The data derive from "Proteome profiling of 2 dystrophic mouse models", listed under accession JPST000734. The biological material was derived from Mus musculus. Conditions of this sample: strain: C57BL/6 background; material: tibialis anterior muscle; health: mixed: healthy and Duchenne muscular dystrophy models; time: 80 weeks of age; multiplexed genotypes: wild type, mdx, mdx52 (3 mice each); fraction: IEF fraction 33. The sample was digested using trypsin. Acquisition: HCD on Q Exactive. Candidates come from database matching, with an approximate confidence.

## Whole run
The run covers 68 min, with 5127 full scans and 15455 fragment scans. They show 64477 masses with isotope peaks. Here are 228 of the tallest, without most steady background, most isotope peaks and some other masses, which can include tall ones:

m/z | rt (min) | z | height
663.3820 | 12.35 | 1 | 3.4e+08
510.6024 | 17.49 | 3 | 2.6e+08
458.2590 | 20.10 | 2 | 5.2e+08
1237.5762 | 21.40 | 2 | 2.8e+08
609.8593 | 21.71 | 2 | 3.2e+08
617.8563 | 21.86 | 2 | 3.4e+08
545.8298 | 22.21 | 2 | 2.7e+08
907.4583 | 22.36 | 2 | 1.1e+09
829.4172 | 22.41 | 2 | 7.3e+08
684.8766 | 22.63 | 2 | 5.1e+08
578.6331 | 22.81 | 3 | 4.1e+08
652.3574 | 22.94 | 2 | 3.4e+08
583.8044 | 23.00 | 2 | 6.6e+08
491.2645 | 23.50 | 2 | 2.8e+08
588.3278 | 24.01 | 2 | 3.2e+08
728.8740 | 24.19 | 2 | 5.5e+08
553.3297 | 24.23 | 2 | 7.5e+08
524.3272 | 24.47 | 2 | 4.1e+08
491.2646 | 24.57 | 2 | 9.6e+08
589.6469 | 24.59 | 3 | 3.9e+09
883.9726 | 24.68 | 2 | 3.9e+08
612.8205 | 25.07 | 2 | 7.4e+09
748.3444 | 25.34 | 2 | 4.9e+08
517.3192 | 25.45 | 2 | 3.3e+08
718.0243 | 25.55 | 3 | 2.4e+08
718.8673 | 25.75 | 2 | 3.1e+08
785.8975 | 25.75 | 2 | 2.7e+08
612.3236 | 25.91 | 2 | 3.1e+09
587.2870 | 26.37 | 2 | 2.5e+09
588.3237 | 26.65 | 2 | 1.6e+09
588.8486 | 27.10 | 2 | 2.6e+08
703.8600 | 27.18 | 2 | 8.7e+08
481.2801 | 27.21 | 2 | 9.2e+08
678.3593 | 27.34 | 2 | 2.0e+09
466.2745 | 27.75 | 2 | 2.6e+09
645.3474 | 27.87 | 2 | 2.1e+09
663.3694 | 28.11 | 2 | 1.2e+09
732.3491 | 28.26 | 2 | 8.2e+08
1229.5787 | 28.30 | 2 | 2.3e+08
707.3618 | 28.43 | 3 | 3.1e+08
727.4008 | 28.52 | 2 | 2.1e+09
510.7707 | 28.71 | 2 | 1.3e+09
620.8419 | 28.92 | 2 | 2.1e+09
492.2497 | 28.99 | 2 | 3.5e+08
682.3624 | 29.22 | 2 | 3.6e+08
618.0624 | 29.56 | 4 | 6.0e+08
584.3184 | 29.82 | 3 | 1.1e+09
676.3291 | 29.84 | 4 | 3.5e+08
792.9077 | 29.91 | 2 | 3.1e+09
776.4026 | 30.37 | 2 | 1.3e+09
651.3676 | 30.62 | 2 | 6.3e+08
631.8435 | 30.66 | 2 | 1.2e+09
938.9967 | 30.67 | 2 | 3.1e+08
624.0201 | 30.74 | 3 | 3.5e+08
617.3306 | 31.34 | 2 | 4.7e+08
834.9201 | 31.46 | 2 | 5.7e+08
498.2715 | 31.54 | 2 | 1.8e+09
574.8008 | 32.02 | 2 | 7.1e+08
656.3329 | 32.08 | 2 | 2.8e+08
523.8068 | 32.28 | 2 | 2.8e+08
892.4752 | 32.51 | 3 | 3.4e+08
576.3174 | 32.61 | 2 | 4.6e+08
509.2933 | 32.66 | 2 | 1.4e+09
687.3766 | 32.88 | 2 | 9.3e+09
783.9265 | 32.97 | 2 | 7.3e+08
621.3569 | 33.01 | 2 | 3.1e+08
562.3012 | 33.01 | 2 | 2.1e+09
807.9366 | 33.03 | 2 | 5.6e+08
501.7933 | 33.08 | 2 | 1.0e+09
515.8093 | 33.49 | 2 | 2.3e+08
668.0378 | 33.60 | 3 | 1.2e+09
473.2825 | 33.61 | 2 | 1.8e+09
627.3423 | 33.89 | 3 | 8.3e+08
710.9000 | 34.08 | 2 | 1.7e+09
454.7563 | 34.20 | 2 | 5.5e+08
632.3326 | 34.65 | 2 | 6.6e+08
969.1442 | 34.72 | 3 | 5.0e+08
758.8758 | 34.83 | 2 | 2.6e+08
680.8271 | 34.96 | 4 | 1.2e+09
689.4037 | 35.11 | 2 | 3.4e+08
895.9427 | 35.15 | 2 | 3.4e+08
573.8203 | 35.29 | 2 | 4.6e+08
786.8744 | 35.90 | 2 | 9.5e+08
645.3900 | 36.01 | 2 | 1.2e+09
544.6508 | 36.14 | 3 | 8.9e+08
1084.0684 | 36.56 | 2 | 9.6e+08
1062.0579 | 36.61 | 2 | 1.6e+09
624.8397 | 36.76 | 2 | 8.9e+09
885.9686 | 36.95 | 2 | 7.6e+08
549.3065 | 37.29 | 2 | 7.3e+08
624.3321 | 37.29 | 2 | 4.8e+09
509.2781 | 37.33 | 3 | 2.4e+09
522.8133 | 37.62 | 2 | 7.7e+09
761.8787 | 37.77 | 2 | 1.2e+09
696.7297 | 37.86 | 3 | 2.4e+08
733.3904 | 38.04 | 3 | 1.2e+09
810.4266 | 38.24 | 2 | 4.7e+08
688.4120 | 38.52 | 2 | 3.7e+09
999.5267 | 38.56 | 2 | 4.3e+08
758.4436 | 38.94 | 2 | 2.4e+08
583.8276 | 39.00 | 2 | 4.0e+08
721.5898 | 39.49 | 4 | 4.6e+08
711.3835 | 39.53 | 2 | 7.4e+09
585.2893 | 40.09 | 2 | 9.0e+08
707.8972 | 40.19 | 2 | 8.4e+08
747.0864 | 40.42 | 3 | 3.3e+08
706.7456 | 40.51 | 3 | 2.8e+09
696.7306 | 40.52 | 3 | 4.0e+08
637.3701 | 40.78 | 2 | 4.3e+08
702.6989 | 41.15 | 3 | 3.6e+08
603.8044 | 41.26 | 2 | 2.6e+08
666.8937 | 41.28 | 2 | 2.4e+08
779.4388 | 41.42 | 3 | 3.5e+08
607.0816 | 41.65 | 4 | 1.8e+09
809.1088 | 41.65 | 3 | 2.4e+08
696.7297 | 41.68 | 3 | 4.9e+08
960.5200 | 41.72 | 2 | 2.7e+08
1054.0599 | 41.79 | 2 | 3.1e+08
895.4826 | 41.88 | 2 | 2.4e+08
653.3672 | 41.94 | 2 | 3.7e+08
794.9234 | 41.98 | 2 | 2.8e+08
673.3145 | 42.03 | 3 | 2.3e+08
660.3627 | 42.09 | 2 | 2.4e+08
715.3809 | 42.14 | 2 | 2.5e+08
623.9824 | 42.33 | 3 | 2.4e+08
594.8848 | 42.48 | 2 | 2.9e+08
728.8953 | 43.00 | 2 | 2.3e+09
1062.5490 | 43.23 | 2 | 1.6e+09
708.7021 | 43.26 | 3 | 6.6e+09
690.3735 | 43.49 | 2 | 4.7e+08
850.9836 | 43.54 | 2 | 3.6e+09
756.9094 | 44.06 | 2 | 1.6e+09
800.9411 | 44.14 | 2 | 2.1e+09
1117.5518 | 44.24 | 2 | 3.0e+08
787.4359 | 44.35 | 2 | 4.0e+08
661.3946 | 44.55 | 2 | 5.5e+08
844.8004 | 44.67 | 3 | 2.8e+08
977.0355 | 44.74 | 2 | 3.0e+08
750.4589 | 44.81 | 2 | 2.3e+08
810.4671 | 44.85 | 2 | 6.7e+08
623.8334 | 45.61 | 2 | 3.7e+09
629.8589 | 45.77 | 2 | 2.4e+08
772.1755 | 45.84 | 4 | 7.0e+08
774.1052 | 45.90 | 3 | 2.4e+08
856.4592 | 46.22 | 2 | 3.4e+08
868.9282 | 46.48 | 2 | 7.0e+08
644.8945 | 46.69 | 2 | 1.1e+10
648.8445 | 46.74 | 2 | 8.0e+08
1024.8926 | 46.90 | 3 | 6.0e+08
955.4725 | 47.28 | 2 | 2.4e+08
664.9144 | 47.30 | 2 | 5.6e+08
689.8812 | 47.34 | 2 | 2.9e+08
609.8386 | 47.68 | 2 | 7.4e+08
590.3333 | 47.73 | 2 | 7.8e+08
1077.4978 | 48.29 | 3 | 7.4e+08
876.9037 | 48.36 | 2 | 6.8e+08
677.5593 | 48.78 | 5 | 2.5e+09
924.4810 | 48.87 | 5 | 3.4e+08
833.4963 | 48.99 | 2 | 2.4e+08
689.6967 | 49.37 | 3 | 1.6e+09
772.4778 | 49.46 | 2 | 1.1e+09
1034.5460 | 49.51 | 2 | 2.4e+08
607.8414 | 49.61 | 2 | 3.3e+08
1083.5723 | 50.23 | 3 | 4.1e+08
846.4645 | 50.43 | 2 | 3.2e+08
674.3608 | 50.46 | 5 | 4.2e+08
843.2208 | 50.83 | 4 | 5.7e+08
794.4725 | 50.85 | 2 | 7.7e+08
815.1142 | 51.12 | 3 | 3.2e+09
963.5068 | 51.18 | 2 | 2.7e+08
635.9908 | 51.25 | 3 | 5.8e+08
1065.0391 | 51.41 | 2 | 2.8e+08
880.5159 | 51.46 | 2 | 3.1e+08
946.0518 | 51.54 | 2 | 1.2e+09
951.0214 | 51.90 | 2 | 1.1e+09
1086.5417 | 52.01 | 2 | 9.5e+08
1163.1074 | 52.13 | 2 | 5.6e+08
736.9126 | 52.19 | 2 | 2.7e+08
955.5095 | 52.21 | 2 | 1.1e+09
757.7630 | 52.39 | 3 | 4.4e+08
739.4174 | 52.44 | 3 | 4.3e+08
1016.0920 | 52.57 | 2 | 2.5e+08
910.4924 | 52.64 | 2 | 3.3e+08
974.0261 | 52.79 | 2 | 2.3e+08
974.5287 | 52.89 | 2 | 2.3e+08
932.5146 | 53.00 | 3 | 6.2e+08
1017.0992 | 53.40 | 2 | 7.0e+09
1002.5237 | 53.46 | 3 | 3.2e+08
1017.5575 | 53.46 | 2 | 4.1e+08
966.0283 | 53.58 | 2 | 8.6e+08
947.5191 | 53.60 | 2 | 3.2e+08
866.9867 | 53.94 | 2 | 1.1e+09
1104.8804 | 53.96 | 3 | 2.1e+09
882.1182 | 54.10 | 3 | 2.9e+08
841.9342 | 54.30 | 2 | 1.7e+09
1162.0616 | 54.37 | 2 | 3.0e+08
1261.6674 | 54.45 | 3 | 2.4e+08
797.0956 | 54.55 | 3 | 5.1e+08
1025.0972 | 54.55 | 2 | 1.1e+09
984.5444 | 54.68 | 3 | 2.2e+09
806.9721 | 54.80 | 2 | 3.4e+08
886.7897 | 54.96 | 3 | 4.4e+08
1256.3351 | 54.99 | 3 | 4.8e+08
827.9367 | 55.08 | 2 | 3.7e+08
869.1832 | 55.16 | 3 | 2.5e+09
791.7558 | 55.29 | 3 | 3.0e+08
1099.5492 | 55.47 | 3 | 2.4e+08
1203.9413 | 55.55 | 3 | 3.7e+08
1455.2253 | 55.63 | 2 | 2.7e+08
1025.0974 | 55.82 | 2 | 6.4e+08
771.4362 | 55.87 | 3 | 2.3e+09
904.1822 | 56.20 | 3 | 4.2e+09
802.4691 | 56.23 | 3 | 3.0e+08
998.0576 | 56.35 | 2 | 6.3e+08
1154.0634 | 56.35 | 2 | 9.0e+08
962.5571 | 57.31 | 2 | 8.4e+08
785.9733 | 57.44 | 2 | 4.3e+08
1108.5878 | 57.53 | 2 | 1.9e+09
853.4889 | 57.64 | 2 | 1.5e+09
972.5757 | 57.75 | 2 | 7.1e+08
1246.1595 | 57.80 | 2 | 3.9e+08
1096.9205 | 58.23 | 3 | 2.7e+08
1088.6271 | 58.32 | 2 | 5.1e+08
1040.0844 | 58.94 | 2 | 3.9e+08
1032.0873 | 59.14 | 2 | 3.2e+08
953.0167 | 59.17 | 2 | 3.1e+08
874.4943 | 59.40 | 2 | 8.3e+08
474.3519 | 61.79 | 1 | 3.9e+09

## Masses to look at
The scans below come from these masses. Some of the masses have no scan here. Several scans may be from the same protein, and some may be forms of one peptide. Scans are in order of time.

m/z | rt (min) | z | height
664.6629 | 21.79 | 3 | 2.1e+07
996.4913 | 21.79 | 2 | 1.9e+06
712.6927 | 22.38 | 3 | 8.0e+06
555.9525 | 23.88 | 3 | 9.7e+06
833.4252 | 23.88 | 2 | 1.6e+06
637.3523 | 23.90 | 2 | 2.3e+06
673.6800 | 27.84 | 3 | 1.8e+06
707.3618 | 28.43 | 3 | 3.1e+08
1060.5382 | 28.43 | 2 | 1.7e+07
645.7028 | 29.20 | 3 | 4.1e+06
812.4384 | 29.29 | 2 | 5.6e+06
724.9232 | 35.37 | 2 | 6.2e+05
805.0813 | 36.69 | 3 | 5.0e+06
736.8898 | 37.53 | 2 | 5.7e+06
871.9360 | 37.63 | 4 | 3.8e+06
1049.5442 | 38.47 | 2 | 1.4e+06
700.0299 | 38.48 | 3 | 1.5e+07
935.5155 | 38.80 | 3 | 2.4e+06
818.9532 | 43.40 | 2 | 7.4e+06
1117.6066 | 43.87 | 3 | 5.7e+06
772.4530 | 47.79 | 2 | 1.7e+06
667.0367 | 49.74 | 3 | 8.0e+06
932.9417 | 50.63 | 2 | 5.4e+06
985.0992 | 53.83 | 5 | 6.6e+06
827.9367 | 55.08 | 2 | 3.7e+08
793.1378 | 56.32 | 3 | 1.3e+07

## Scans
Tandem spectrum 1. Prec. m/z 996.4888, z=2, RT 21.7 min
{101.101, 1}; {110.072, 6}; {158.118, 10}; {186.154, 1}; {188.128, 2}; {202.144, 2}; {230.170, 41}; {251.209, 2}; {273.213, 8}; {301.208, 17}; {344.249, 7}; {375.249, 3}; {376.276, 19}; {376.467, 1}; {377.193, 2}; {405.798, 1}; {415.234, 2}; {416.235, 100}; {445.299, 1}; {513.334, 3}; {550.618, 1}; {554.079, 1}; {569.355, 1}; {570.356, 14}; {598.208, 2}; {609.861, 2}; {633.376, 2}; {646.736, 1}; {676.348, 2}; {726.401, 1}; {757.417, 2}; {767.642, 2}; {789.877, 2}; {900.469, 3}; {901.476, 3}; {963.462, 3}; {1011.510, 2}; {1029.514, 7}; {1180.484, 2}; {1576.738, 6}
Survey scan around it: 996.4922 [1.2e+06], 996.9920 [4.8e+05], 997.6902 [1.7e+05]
Potential peptides: {"(tmt)-ADPYTADEGSGEGHK(tmt)": "99%"}
From: Ubiquitin carboxyl-terminal hydrolase 47 (Usp47, Q8BY87)
Assignments:
| m/z | ion |
|---|---|
| 110.072 | immonium H |
| 230.170 | tag ion |
| 273.213 | a1 |
| 301.208 | b1 |
| 376.276 | y1 |
| 416.235 | b2 |
| 513.334 | y2 |
| 570.356 | y3 |
| 676.348 | b4 |
| 900.469 | y7 |
| 901.476 | y7+i |
| 963.462 | b7 |
| 1011.510 | y8-H2O |
| 1029.514 | y8 |
| 1576.738 | y13 |

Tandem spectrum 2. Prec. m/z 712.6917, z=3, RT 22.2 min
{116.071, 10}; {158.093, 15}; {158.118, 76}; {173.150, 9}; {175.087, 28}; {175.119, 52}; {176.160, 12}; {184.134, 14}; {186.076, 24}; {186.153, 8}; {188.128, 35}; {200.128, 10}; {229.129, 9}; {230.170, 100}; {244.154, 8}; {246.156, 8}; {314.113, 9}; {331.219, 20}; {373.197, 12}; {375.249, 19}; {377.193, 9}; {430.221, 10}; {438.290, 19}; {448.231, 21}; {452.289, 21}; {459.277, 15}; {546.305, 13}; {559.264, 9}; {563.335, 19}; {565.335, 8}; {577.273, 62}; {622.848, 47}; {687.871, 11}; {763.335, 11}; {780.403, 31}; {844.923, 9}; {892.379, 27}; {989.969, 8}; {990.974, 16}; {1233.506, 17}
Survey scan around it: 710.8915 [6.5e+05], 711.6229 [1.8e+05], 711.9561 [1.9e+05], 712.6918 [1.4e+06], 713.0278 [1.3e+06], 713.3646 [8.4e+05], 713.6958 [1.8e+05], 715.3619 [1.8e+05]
Potential peptides: {"(tmt)-TQSK(tmt)PEDEADEW(ox)AR": "90%"}
From: LIM domain-binding protein 3 (Ldb3, Q9JKS4)
Assignments:
| m/z | ion |
|---|---|
| 158.093 | y1-NH3 |
| 175.119 | y1 |
| 229.129 | y2-NH3 |
| 230.170 | tag ion |
| 246.156 | y2 |
| 331.219 | b1 |
| 430.221 | y3-H2O |
| 448.231 | y3 |
| 452.289 | b4^2 |
| 459.277 | b2 |
| 546.305 | b3 |
| 559.264 | y4-H2O |
| 565.335 | b6^2 |
| 577.273 | y4 |
| 622.848 | b7^2 |
| 763.335 | y6 |
| 780.403 | b10^2 |
| 844.923 | b11^2 |
| 892.379 | y7 |
| 1233.506 | y10 |

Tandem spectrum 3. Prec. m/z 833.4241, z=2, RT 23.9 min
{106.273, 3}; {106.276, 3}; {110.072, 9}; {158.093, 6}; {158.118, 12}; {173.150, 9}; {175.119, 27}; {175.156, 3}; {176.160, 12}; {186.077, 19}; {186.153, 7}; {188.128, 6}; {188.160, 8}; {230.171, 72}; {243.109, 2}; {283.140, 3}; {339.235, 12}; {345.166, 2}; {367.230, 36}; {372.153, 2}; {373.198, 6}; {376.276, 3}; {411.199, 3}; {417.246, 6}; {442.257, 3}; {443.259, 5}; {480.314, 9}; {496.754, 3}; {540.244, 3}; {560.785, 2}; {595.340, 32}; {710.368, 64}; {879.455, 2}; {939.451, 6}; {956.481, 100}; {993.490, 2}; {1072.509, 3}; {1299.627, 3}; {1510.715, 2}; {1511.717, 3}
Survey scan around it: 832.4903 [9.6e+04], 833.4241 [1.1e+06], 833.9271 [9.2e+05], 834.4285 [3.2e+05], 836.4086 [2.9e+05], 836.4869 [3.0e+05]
Potential peptides: {"(tmt)-HLDDPANQEIER": "99%"}
From: Aconitate hydratase, mitochondrial (Aco2, Q99KI0)
Assignments:
| m/z | ion |
|---|---|
| 110.072 | immonium H |
| 158.093 | y1-NH3 |
| 175.119 | y1 |
| 230.171 | tag ion |
| 243.109 | int NQ |
| 283.140 | int PAN |
| 339.235 | a1 |
| 367.230 | b1 |
| 372.153 | int NQE |
| 411.199 | int PANQ |
| 417.246 | y3 |
| 480.314 | b2 |
| 496.754 | b7^2 |
| 540.244 | int PANQE |
| 560.785 | b8^2 |
| 595.340 | b3 |
| 710.368 | b4 |
| 939.451 | y8-NH3 |
| 956.481 | y8 |
| 1299.627 | y11 |

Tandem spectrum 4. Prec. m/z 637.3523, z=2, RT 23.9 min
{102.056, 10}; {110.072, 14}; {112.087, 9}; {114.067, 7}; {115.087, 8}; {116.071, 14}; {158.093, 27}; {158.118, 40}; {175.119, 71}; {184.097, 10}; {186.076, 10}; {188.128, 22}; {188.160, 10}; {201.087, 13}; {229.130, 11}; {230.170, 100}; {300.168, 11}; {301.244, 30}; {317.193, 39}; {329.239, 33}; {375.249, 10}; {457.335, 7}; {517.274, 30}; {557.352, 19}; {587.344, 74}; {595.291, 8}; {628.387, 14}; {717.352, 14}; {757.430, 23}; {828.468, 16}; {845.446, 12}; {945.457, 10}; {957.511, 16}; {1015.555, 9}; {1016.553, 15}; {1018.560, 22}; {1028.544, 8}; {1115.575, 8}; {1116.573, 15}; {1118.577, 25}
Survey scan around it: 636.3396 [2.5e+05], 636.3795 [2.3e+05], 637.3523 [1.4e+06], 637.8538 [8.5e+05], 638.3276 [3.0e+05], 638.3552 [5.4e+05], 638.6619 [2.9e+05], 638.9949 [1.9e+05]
Potential peptides: {"(tmt)-VK(succ)AEAEAAR": "90%"}
From: Plectin (Plec, Q9QXS1)
Assignments:
| m/z | ion |
|---|---|
| 102.056 | immonium E |
| 112.087 | immonium R-NH3 |
| 158.093 | y1-NH3 |
| 175.119 | y1 |
| 201.087 | int AE |
| 229.130 | y2-NH3 |
| 230.170 | tag ion |
| 300.168 | y3-NH3 |
| 301.244 | a1 |
| 317.193 | y3 |
| 329.239 | b1 |
| 517.274 | y5 |
| 557.352 | b2 |
| 628.387 | b3 |
| 717.352 | y7 |
| 757.430 | b4 |
| 828.468 | b5 |
| 945.457 | y8 |
| 957.511 | b6 |
| 1028.544 | b7 |

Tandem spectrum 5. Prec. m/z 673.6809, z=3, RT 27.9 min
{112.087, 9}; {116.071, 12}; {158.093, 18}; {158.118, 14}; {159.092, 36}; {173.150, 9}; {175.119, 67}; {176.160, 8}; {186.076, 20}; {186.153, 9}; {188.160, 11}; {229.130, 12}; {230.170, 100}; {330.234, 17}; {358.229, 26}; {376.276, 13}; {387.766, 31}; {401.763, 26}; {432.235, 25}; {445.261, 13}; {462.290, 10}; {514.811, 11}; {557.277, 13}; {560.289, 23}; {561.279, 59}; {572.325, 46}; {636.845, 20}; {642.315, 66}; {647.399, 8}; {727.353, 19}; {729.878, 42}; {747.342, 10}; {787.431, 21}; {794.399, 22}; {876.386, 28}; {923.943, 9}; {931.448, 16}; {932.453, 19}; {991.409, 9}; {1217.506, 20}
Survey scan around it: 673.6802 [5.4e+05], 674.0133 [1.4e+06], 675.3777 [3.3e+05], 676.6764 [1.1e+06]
Potential peptides: {"(tmt)-QSK(tmt)PEDEADEWAR": "99%"}
From: LIM domain-binding protein 3 (Ldb3, Q9JKS4)
Assignments:
| m/z | ion |
|---|---|
| 112.087 | immonium R-NH3 |
| 158.093 | y1-NH3 |
| 159.092 | immonium W |
| 175.119 | y1 |
| 229.130 | y2-NH3 |
| 230.170 | tag ion |
| 330.234 | a1 |
| 358.229 | b1 |
| 401.763 | b3^2 |
| 432.235 | y3 |
| 445.261 | b2 |
| 514.811 | b5^2 |
| 561.279 | y4 |
| 572.325 | b6^2 |
| 636.845 | b7^2 |
| 729.878 | b9^2 |
| 747.342 | y6 |
| 794.399 | b10^2 |
| 876.386 | y7 |
| 991.409 | y8 |
| 1217.506 | y10 |

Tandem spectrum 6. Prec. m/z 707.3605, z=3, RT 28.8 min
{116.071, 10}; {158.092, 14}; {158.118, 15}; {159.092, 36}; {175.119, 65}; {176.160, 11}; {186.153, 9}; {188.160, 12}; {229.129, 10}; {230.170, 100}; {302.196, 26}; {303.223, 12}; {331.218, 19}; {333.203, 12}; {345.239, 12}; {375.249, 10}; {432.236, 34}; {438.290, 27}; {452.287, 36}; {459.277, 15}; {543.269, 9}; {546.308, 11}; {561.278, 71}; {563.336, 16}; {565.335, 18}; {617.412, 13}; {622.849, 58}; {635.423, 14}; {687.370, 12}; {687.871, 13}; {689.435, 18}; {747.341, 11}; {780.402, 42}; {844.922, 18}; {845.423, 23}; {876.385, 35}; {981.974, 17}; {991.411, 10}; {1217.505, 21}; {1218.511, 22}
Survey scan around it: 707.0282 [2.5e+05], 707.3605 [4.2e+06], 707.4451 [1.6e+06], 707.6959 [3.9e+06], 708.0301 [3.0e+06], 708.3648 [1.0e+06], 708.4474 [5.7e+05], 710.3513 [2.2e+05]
Against scan 2, the neutral mass is about 15.99 Da lighter. Recurring here: that scan's b2, b3, b4^2, b6^2, b7^2, b10^2, b11^2 and y1. Moved by the same mass: scan 2's y3 to 432.236, y4 to 561.278, y6 to 747.341, y7 to 876.385, y10 to 1217.505.
Potential peptides: {"(tmt)-TQSK(tmt)PEDEADEWAR": "99%"}
From: LIM domain-binding protein 3 (Ldb3, Q9JKS4)
Assignments:
| m/z | ion |
|---|---|
| 158.092 | y1-NH3 |
| 159.092 | immonium W |
| 175.119 | y1 |
| 229.129 | y2-NH3 |
| 230.170 | tag ion |
| 303.223 | a1 |
| 331.218 | b1 |
| 432.236 | y3 |
| 452.287 | b4^2 |
| 459.277 | b2 |
| 543.269 | y4-H2O |
| 546.308 | b3 |
| 561.278 | y4 |
| 565.335 | b6^2 |
| 622.849 | b7^2 |
| 687.370 | b8^2 |
| 687.871 | b8^2+i |
| 747.341 | y6 |
| 780.402 | b10^2 |
| 844.922 | b11^2 |
| 845.423 | b11^2+i |
| 876.385 | y7 |
| 991.411 | y8 |
| 1217.505 | y10 |
| 1218.511 | y10+i |

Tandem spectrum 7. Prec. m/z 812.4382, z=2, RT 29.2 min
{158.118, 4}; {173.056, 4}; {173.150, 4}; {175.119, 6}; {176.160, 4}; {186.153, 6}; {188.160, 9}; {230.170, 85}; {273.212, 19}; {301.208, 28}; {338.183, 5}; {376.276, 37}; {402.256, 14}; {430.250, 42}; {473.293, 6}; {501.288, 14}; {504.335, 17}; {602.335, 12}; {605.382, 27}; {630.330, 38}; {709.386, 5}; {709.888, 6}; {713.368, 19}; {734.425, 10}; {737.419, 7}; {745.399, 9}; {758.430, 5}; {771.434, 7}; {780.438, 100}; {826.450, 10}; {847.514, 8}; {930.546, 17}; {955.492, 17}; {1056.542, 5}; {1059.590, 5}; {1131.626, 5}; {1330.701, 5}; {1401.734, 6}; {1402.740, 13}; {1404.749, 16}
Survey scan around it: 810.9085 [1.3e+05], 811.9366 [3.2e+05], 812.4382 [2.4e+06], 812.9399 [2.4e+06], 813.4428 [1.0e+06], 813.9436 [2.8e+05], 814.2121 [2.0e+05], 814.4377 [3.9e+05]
Potential peptides: {"(tmt)-AEAEM(ox)LETQK(tmt)": "99%"}
From: EH domain binding protein 1-like 1 (Ehbp1l1, E9QP49)
Assignments:
| m/z | ion |
|---|---|
| 230.170 | tag ion |
| 273.212 | a1 |
| 301.208 | b1 |
| 376.276 | y1 |
| 402.256 | a2 |
| 430.250 | b2 |
| 473.293 | a3 |
| 501.288 | b3 |
| 504.335 | y2 |
| 602.335 | a4 |
| 605.382 | y3 |
| 630.330 | b4 |
| 713.368 | b5-CH4SO |
| 734.425 | y4 |
| 780.438 | parent-CH4SO^2 |
| 826.450 | b6-CH4SO |
| 847.514 | y5 |
| 930.546 | y6-CH4SO |
| 955.492 | b7-CH4SO |
| 1056.542 | b8-CH4SO |
| 1059.590 | y7-CH4SO |

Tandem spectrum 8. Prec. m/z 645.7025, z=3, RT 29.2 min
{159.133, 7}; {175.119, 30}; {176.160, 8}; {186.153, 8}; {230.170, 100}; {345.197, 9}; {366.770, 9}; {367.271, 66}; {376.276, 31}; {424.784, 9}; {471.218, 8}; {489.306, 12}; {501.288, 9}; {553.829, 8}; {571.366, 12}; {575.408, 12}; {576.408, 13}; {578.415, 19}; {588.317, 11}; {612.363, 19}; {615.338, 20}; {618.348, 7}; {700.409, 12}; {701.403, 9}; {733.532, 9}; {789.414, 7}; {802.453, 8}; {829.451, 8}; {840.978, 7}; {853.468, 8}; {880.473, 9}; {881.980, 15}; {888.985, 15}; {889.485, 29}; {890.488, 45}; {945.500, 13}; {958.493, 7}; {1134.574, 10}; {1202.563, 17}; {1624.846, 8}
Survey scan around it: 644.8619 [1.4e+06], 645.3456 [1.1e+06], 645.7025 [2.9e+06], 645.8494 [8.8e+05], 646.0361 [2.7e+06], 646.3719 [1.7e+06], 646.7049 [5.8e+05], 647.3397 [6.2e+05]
Potential peptides: {"(tmt)-LK(succ)EEEEDK(tmt)K(tmt)": "90%"}
From: Calreticulin (Calr, P14211)
Assignments:
| m/z | ion |
|---|---|
| 230.170 | tag ion |
| 367.271 | y2^2 |
| 376.276 | y1 |
| 424.784 | y3^2 |
| 489.306 | y4^2 |
| 553.829 | y5^2 |
| 571.366 | b2 |
| 618.348 | y6^2 |
| 700.409 | b3 |
| 733.532 | y2 |
| 829.451 | b4 |
| 958.493 | b5 |
| 1202.563 | b7 |

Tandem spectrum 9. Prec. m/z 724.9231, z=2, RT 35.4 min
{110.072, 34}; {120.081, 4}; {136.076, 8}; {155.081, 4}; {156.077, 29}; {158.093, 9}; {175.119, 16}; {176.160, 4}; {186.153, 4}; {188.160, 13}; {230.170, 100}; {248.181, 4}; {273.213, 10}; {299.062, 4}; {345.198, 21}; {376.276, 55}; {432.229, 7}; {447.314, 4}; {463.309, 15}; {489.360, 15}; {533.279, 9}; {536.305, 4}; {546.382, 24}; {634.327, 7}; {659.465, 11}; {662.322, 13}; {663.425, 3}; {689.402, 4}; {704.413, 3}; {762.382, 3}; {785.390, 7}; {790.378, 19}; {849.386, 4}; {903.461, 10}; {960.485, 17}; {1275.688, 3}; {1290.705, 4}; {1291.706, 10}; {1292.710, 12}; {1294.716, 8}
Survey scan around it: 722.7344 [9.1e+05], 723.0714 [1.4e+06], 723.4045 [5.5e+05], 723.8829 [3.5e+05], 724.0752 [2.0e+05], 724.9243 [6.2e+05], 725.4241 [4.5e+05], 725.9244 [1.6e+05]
Potential peptides: {"(tmt)-DSTEQLGIK(tmt)": "99%"}
From: Ligand of Numb protein X 2 (Lnx2, Q91XL2)
Assignments:
| m/z | ion |
|---|---|
| 230.170 | tag ion |
| 345.198 | b1 |
| 376.276 | y1 |
| 432.229 | b2 |
| 489.360 | y2 |
| 533.279 | b3 |
| 546.382 | y3 |
| 634.327 | a4 |
| 659.465 | y4 |
| 662.322 | b4 |
| 762.382 | a5 |
| 790.378 | b5 |
| 903.461 | b6 |
| 960.485 | b7 |

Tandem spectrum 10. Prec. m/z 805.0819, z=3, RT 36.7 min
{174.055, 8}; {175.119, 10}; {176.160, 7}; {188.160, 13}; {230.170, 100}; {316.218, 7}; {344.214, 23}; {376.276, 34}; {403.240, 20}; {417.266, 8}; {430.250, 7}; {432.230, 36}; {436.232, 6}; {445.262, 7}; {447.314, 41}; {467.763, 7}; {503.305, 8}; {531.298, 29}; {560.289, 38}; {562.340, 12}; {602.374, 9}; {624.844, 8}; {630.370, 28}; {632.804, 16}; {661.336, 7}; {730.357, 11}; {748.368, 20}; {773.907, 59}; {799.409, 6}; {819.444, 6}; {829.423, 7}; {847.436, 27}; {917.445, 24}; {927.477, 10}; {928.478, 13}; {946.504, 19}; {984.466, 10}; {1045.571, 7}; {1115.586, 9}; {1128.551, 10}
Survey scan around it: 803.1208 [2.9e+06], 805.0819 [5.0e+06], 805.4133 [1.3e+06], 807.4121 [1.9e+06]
Potential peptides: {"(tmt)-NTDTSVVVSW(diox)EESRDAK(tmt)": "85%"}
From: Myomesin-1 (Myom1, Q62234)
Assignments:
| m/z | ion |
|---|---|
| 230.170 | tag ion |
| 316.218 | a1 |
| 344.214 | b1 |
| 376.276 | y1 |
| 403.240 | y5^2 |
| 417.266 | a2 |
| 445.262 | b2 |
| 447.314 | y2 |
| 467.763 | y6^2 |
| 560.289 | b3 |
| 562.340 | y3 |
| 632.804 | y8-NH3^2 |
| 661.336 | b4 |
| 730.357 | b5-H2O |
| 748.368 | b5 |
| 799.409 | parent-NH3^3 |
| 819.444 | a6 |
| 829.423 | b6-H2O |
| 847.436 | b6 |
| 917.445 | b14-H2O^2 |
| 927.477 | y14^2 |
| 946.504 | b7 |
| 1045.571 | b8 |
| 1115.586 | b9-NH3 |

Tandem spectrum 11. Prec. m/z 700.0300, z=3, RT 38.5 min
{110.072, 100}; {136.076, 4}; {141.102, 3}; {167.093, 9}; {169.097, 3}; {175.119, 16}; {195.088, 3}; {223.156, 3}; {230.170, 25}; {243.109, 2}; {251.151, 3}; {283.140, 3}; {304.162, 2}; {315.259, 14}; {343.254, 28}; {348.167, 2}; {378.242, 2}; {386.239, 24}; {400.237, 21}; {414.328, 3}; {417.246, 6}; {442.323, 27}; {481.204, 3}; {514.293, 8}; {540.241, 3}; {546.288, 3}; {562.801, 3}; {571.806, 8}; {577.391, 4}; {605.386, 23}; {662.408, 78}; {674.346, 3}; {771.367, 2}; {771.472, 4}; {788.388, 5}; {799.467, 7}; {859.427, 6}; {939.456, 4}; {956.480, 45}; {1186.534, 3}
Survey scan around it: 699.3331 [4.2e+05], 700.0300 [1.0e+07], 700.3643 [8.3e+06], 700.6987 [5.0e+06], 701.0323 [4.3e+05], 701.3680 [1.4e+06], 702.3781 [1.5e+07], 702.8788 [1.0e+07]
Compared with scan 3, the neutral mass is about 432.23 Da heavier. Shared peaks include scan 3's y1, y3 and y8. Shifted by that mass: that scan's b1 to 799.467 (b5 here).
Potential peptides: {"(tmt)-IVYGHLDDPANQEIER": "99%"}
From: Aconitate hydratase, mitochondrial (Aco2, Q99KI0)
Assignments:
| m/z | ion |
|---|---|
| 110.072 | immonium H |
| 136.076 | immonium Y |
| 141.102 | int PA-CO |
| 167.093 | int GH-CO |
| 169.097 | int PA |
| 175.119 | y1 |
| 195.088 | int GH |
| 223.156 | int HL-CO |
| 230.170 | tag ion |
| 243.109 | int NQ |
| 251.151 | int HL |
| 283.140 | int PAN |
| 304.162 | y2 |
| 315.259 | a1 |
| 343.254 | b1 |
| 400.237 | b5^2 |
| 414.328 | a2 |
| 417.246 | y3 |
| 442.323 | b2 |
| 481.204 | int HLDD |
| 514.293 | b7^2 |
| 540.241 | int PANQE |
| 546.288 | y4 |
| 562.801 | b8-H2O^2 |
| 571.806 | b8^2 |
| 577.391 | a3 |
| 605.386 | b3 |
| 662.408 | b4 |
| 674.346 | y5 |
| 771.367 | y6-NH3 |
| 771.472 | a5 |
| 788.388 | y6 |
| 799.467 | b5 |
| 859.427 | y7 |
| 939.456 | y8-NH3 |
| 956.480 | y8 |
| 1186.534 | y10 |

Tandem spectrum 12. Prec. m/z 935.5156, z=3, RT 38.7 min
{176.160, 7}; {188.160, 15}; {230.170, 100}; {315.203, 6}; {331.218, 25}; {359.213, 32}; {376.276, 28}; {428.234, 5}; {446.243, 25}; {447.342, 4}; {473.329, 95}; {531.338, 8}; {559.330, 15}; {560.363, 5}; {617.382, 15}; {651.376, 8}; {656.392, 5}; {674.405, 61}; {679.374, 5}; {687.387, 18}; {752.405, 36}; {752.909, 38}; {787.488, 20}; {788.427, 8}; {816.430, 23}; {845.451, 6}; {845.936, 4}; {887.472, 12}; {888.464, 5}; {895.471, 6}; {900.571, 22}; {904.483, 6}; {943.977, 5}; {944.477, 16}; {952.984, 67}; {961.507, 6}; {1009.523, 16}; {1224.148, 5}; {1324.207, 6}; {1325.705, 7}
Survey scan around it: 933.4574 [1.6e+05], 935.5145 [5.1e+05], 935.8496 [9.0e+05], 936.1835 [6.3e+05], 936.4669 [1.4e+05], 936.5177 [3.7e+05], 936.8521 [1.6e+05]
Potential peptides: {"(tmt)-ESLQEAGK(tmt)SDANTDLIGGSPK(tmt)": "99%"}
From: Monocarboxylate transporter 1 (Slc16a1, P53986)
Assignments:
| m/z | ion |
|---|---|
| 230.170 | tag ion |
| 331.218 | a1 |
| 359.213 | b1 |
| 376.276 | y1 |
| 428.234 | b2-H2O |
| 446.243 | b2 |
| 473.329 | y2 |
| 531.338 | a3 |
| 559.330 | b3 |
| 560.363 | y3 |
| 617.382 | y4 |
| 651.376 | b8^2 |
| 656.392 | y5-H2O |
| 674.405 | y5 |
| 687.387 | b4 |
| 752.405 | b10^2 |
| 752.909 | b10^2+i |
| 787.488 | y6 |
| 816.430 | b5 |
| 887.472 | b6 |
| 895.471 | b13^2 |
| 900.571 | y7 |
| 943.977 | b14-H2O^2 |
| 952.984 | b14^2 |
| 1009.523 | b15^2 |

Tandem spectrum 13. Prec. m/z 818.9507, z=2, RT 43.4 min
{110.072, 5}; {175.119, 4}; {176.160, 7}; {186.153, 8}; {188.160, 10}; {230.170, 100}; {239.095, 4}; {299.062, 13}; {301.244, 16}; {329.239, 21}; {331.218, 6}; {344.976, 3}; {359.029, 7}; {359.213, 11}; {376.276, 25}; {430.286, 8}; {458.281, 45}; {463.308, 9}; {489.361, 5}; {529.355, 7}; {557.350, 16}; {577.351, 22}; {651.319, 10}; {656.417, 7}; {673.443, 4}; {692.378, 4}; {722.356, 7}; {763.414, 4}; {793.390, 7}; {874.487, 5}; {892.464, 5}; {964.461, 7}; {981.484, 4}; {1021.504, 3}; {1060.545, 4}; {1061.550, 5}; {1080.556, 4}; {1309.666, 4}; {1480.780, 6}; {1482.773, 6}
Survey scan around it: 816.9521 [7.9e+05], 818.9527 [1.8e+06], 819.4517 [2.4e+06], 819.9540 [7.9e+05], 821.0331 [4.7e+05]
Potential peptides: {"(tmt)-VEVVW(diox)ADNSK(tmt)": "90%"}
From: (E3-independent) E2 ubiquitin-conjugating enzyme UBE2O (Ube2o, Q6ZPJ3)
Assignments:
| m/z | ion |
|---|---|
| 230.170 | tag ion |
| 301.244 | a1 |
| 329.239 | b1 |
| 376.276 | y1 |
| 430.286 | a2 |
| 458.281 | b2 |
| 463.308 | y2 |
| 529.355 | a3 |
| 557.350 | b3 |
| 577.351 | y3 |
| 656.417 | b4 |
| 692.378 | y4 |
| 763.414 | y5 |
| 874.487 | b5 |
| 964.461 | y6-NH3 |
| 981.484 | y6 |
| 1060.545 | b7 |
| 1080.556 | y7 |

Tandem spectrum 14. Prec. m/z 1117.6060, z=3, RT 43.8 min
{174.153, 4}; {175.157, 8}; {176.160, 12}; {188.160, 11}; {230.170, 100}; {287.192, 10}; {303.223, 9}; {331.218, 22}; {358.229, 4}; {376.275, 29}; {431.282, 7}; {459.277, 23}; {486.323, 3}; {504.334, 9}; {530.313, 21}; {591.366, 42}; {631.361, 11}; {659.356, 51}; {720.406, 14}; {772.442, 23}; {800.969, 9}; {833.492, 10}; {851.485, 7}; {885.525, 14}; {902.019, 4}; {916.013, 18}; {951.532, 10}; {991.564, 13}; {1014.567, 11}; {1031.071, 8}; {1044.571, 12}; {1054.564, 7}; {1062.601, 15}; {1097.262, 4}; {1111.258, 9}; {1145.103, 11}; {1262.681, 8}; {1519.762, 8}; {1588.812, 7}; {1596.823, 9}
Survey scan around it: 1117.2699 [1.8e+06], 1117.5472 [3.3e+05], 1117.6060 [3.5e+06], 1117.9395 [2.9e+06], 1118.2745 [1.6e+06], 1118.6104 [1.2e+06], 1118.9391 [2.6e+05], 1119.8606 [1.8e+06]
Potential peptides: {"(tmt)-TQAEILETQK(tmt)TEAGEAEAGTLESQK(tmt) with an M+1 precursor": "99%"}
From: EH domain binding protein 1-like 1 (Ehbp1l1, E9QP49)
Assignments:
| m/z | ion |
|---|---|
| 230.170 | tag ion |
| 303.223 | a1 |
| 331.218 | b1 |
| 376.275 | y1 |
| 431.282 | a2 |
| 459.277 | b2 |
| 486.323 | y2-H2O |
| 504.334 | y2 |
| 530.313 | b3 |
| 591.366 | y3 |
| 631.361 | a4 |
| 659.356 | b4 |
| 720.406 | y4 |
| 772.442 | b5 |
| 800.969 | b10^2 |
| 833.492 | y5 |
| 851.485 | b11^2 |
| 885.525 | b6 |
| 916.013 | b12^2 |
| 951.532 | b13^2 |
| 991.564 | y7 |
| 1014.567 | b7 |
| 1044.571 | b15^2 |
| 1062.601 | y8 |
| 1111.258 | parent-H2O^3 |
| 1262.681 | y10 |

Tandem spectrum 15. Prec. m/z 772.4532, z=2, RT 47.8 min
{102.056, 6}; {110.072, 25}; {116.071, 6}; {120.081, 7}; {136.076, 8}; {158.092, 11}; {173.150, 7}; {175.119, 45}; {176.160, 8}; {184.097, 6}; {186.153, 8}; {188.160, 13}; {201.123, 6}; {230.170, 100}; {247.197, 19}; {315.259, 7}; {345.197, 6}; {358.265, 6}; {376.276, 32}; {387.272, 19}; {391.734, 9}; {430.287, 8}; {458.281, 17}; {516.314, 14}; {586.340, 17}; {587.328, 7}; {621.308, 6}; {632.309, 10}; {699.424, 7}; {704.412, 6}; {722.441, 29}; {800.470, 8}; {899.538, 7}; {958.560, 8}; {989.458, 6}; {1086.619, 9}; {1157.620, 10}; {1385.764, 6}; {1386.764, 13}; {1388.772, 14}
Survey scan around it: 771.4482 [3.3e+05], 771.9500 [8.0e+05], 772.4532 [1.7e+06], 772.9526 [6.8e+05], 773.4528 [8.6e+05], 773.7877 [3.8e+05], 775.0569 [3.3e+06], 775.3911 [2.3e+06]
Potential peptides: {"(tmt)-K(succ)QITVEELVR": "90%"}
From: Plectin (Plec, Q9QXS1)
Assignments:
| m/z | ion |
|---|---|
| 102.056 | immonium E |
| 158.092 | y1-NH3 |
| 175.119 | y1 |
| 230.170 | tag ion |
| 387.272 | y3 |
| 430.287 | a1 |
| 458.281 | b1 |
| 516.314 | y4 |
| 586.340 | b2 |
| 699.424 | b3 |
| 800.470 | b4 |
| 899.538 | b5 |
| 958.560 | y8 |
| 1086.619 | y9 |
| 1157.620 | b7 |

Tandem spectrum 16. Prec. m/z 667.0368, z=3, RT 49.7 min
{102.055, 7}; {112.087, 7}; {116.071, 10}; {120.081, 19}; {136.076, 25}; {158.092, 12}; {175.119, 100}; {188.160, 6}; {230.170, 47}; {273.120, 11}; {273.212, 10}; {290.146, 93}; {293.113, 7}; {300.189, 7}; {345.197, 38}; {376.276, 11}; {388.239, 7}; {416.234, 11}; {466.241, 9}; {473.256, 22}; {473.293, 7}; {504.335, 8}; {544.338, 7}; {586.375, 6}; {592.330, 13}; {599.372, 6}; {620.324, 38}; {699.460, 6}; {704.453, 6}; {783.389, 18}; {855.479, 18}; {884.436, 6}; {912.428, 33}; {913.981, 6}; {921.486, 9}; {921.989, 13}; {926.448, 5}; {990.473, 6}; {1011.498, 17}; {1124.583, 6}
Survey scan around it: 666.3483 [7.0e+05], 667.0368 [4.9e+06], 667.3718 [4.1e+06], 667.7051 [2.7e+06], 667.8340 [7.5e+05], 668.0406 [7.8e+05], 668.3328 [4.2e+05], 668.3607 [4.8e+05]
Potential peptides: {"(tmt)-DAGFYEVILK(tmt)DDR": "99%"}
From: Myomesin-1 (Myom1, Q62234)
Assignments:
| m/z | ion |
|---|---|
| 102.055 | immonium E |
| 112.087 | immonium R-NH3 |
| 120.081 | immonium F |
| 136.076 | immonium Y |
| 158.092 | y1-NH3 |
| 175.119 | y1 |
| 230.170 | tag ion |
| 273.120 | y2-NH3 |
| 290.146 | y2 |
| 293.113 | int YE |
| 345.197 | b1 |
| 388.239 | a2 |
| 416.234 | b2 |
| 473.256 | b3 |
| 473.293 | int K(tmt)D |
| 544.338 | y7^2 |
| 586.375 | int LK(tmt)D |
| 592.330 | a4 |
| 620.324 | b4 |
| 699.460 | int ILK(tmt)D |
| 783.389 | b5 |
| 855.479 | b11^2 |
| 884.436 | a6 |
| 912.428 | b6 |
| 1011.498 | b7 |
| 1124.583 | b8 |

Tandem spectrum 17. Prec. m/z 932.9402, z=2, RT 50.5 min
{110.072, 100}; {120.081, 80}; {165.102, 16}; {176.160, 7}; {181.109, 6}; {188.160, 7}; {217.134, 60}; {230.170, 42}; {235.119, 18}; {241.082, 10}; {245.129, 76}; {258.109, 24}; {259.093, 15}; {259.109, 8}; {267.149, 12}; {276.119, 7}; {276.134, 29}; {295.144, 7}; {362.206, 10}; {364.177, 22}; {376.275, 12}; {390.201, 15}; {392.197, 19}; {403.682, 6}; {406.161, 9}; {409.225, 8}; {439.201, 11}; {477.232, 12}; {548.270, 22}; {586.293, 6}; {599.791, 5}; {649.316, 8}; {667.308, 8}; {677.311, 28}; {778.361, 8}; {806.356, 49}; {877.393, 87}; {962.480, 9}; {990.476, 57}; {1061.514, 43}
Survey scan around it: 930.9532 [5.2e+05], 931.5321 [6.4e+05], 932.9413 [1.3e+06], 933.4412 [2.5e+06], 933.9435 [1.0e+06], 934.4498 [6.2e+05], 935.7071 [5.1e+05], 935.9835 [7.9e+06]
Potential peptides: {"(tmt)-C(cam)SAEEALAHPFFQE": "99%"}
From: Phosphorylase b kinase gamma catalytic chain, skeletal muscle/heart isoform (Phkg1, P07934)
Assignments:
| m/z | ion |
|---|---|
| 110.072 | immonium H |
| 120.081 | immonium F |
| 217.134 | int PF-CO |
| 230.170 | tag ion |
| 235.119 | int HP |
| 245.129 | int PF |
| 258.109 | y2-H2O |
| 259.093 | y2-NH3 |
| 267.149 | int FF-CO |
| 276.119 | y2 |
| 276.134 | int FQ |
| 295.144 | int FF |
| 362.206 | a1 |
| 390.201 | b1 |
| 392.197 | int PFF |
| 406.161 | y3-NH3 |
| 477.232 | b2 |
| 548.270 | b3 |
| 599.791 | b9^2 |
| 649.316 | a4 |
| 667.308 | y5 |
| 677.311 | b4 |
| 778.361 | a5 |
| 806.356 | b5 |
| 877.393 | b6 |
| 962.480 | a7 |
| 990.476 | b7 |
| 1061.514 | b8 |

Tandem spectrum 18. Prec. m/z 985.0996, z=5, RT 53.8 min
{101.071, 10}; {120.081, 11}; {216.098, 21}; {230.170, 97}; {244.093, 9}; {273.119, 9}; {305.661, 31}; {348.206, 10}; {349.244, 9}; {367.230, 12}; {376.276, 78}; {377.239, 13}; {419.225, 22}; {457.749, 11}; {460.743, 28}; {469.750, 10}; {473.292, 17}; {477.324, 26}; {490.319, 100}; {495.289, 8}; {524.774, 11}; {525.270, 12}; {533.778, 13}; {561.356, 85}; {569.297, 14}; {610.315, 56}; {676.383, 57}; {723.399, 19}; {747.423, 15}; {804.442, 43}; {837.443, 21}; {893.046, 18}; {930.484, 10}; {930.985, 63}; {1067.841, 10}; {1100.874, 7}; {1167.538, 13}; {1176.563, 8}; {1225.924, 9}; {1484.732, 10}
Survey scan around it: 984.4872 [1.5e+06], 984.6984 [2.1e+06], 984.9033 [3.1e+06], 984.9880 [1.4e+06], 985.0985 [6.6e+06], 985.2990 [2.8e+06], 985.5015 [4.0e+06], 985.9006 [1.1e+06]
Potential peptides: {"(tmt)-HGADINTQASDSASALYEASK(tmt)NEHEDVVEFLLSQGADANK(tmt) with an M+2 precursor": "85%"}
From: Ankyrin repeat and SOCS box protein 2 (Asb2, Q8K0L0)
Assignments:
| m/z | ion |
|---|---|
| 101.071 | immonium Q |
| 120.081 | immonium F |
| 216.098 | int NT |
| 230.170 | tag ion |
| 244.093 | int NE |
| 273.119 | int SQG |
| 305.661 | b4^2 |
| 367.230 | b1 |
| 376.276 | y1 |
| 419.225 | b6^2 |
| 457.749 | y7-H2O^2 |
| 460.743 | b7-H2O^2 |
| 469.750 | b7^2 |
| 473.292 | y2-NH3 |
| 490.319 | y2 |
| 495.289 | b3 |
| 524.774 | b8-H2O^2 |
| 525.270 | b8-NH3^2 |
| 533.778 | b8^2 |
| 561.356 | y3 |
| 569.297 | b9^2 |
| 610.315 | b4 |
| 676.383 | y4 |
| 723.399 | b5 |
| 747.423 | y5 |
| 804.442 | y6 |
| 837.443 | b6 |
| 1176.563 | b29^3 |

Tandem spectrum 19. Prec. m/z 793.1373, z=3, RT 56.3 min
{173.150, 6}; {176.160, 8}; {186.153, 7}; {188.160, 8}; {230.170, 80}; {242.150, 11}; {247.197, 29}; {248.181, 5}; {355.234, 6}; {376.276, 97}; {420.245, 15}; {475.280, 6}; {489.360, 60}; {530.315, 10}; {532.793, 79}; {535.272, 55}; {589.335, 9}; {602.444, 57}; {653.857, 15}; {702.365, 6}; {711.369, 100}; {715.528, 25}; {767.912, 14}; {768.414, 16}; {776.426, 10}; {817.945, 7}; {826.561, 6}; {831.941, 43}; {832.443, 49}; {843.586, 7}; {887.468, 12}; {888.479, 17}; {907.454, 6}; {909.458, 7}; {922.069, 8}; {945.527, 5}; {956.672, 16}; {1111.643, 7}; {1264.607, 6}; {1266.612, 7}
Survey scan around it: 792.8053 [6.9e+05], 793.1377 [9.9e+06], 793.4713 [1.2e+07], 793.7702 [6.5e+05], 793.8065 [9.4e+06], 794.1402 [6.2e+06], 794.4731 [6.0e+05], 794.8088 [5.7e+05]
Potential peptides: {"(tmt)-W(kyn)DGK(tmt)DLEDLQILIK(tmt)": "90%"}
From: Aconitate hydratase, mitochondrial (Aco2, Q99KI0)
Assignments:
| m/z | ion |
|---|---|
| 230.170 | tag ion |
| 242.150 | int LQ |
| 355.234 | int LQI |
| 376.276 | y1 |
| 420.245 | b1 |
| 475.280 | b4^2 |
| 489.360 | y2 |
| 530.315 | int DGK(tmt) |
| 532.793 | b5^2 |
| 535.272 | b2 |
| 589.335 | b6^2 |
| 602.444 | y3 |
| 653.857 | b7^2 |
| 702.365 | b8-H2O^2 |
| 711.369 | b8^2 |
| 715.528 | y4 |
| 767.912 | b9^2 |
| 768.414 | b9^2+i |
| 826.561 | y5-NH3 |
| 831.941 | b10^2 |
| 832.443 | b10^2+i |
| 843.586 | y5 |
| 888.479 | b11^2 |
| 922.069 | y12^2 |
| 956.672 | y6 |

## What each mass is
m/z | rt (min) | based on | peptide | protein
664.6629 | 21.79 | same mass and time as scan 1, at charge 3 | (tmt)-ADPYTADEGSGEGHK(tmt) | Usp47
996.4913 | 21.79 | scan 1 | (tmt)-ADPYTADEGSGEGHK(tmt) | Usp47
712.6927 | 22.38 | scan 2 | (tmt)-TQSK(tmt)PEDEADEW(ox)AR | Ldb3
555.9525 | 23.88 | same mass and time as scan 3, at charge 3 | (tmt)-HLDDPANQEIER | Aco2
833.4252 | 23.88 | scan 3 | (tmt)-HLDDPANQEIER | Aco2
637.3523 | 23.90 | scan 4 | (tmt)-VK(succ)AEAEAAR | Plec
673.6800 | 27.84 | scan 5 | (tmt)-QSK(tmt)PEDEADEWAR | Ldb3
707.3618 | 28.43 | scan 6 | (tmt)-TQSK(tmt)PEDEADEWAR | Ldb3
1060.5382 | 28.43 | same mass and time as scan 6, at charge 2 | (tmt)-TQSK(tmt)PEDEADEWAR | Ldb3
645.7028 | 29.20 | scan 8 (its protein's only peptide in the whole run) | (tmt)-LK(succ)EEEEDK(tmt)K(tmt) | Calr (rests on one peptide)
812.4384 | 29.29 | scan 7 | (tmt)-AEAEM(ox)LETQK(tmt) | Ehbp1l1
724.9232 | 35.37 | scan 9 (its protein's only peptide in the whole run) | (tmt)-DSTEQLGIK(tmt) | Lnx2 (rests on one peptide)
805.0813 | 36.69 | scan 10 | (tmt)-NTDTSVVVSW(diox)EESRDAK(tmt) | Myom1
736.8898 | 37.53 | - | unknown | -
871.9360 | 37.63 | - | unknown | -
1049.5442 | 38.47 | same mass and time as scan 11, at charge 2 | (tmt)-IVYGHLDDPANQEIER | Aco2
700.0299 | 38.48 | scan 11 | (tmt)-IVYGHLDDPANQEIER | Aco2
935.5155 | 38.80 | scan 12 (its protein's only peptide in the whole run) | (tmt)-ESLQEAGK(tmt)SDANTDLIGGSPK(tmt) | Slc16a1 (rests on one peptide)
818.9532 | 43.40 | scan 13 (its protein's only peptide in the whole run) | (tmt)-VEVVW(diox)ADNSK(tmt) | Ube2o (rests on one peptide)
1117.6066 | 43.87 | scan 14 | (tmt)-TQAEILETQK(tmt)TEAGEAEAGTLESQK(tmt) with an M+1 precursor | Ehbp1l1
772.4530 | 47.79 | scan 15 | (tmt)-K(succ)QITVEELVR | Plec
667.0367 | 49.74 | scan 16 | (tmt)-DAGFYEVILK(tmt)DDR | Myom1
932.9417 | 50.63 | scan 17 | (tmt)-C(cam)SAEEALAHPFFQE | Phkg1
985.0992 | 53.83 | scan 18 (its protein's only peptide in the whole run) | (tmt)-HGADINTQASDSASALYEASK(tmt)NEHEDVVEFLLSQGADANK(tmt) with an M+2 precursor | Asb2 (rests on one peptide)
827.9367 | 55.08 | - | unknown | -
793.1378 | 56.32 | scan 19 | (tmt)-W(kyn)DGK(tmt)DLEDLQILIK(tmt) | Aco2

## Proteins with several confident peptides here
- Scans 2, 5 and 6: 2 peptides of LIM domain-binding protein 3 (Ldb3, Q9JKS4). These scans cover residues 249-262 of its 723 residues.
- Scans 3, 11 and 19: 3 peptides of Aconitate hydratase, mitochondrial (Aco2, Q99KI0). These scans cover residues 69-84 and 574-587 of its 780 residues.
- Scans 4 and 15: 2 peptides of Plectin (Plec, Q9QXS1). These scans cover residues 1666-1674 and 4034-4043 of its 4691 residues.
- Scans 7 and 14: 2 peptides of EH domain binding protein 1-like 1 (Ehbp1l1, E9QP49). These scans cover residues 685-709 and 1011-1020 of its 1718 residues.
- Scans 10 and 16: 2 peptides of Myomesin-1 (Myom1, Q62234). These scans cover residues 730-746 and 1404-1416 of its 1667 residues.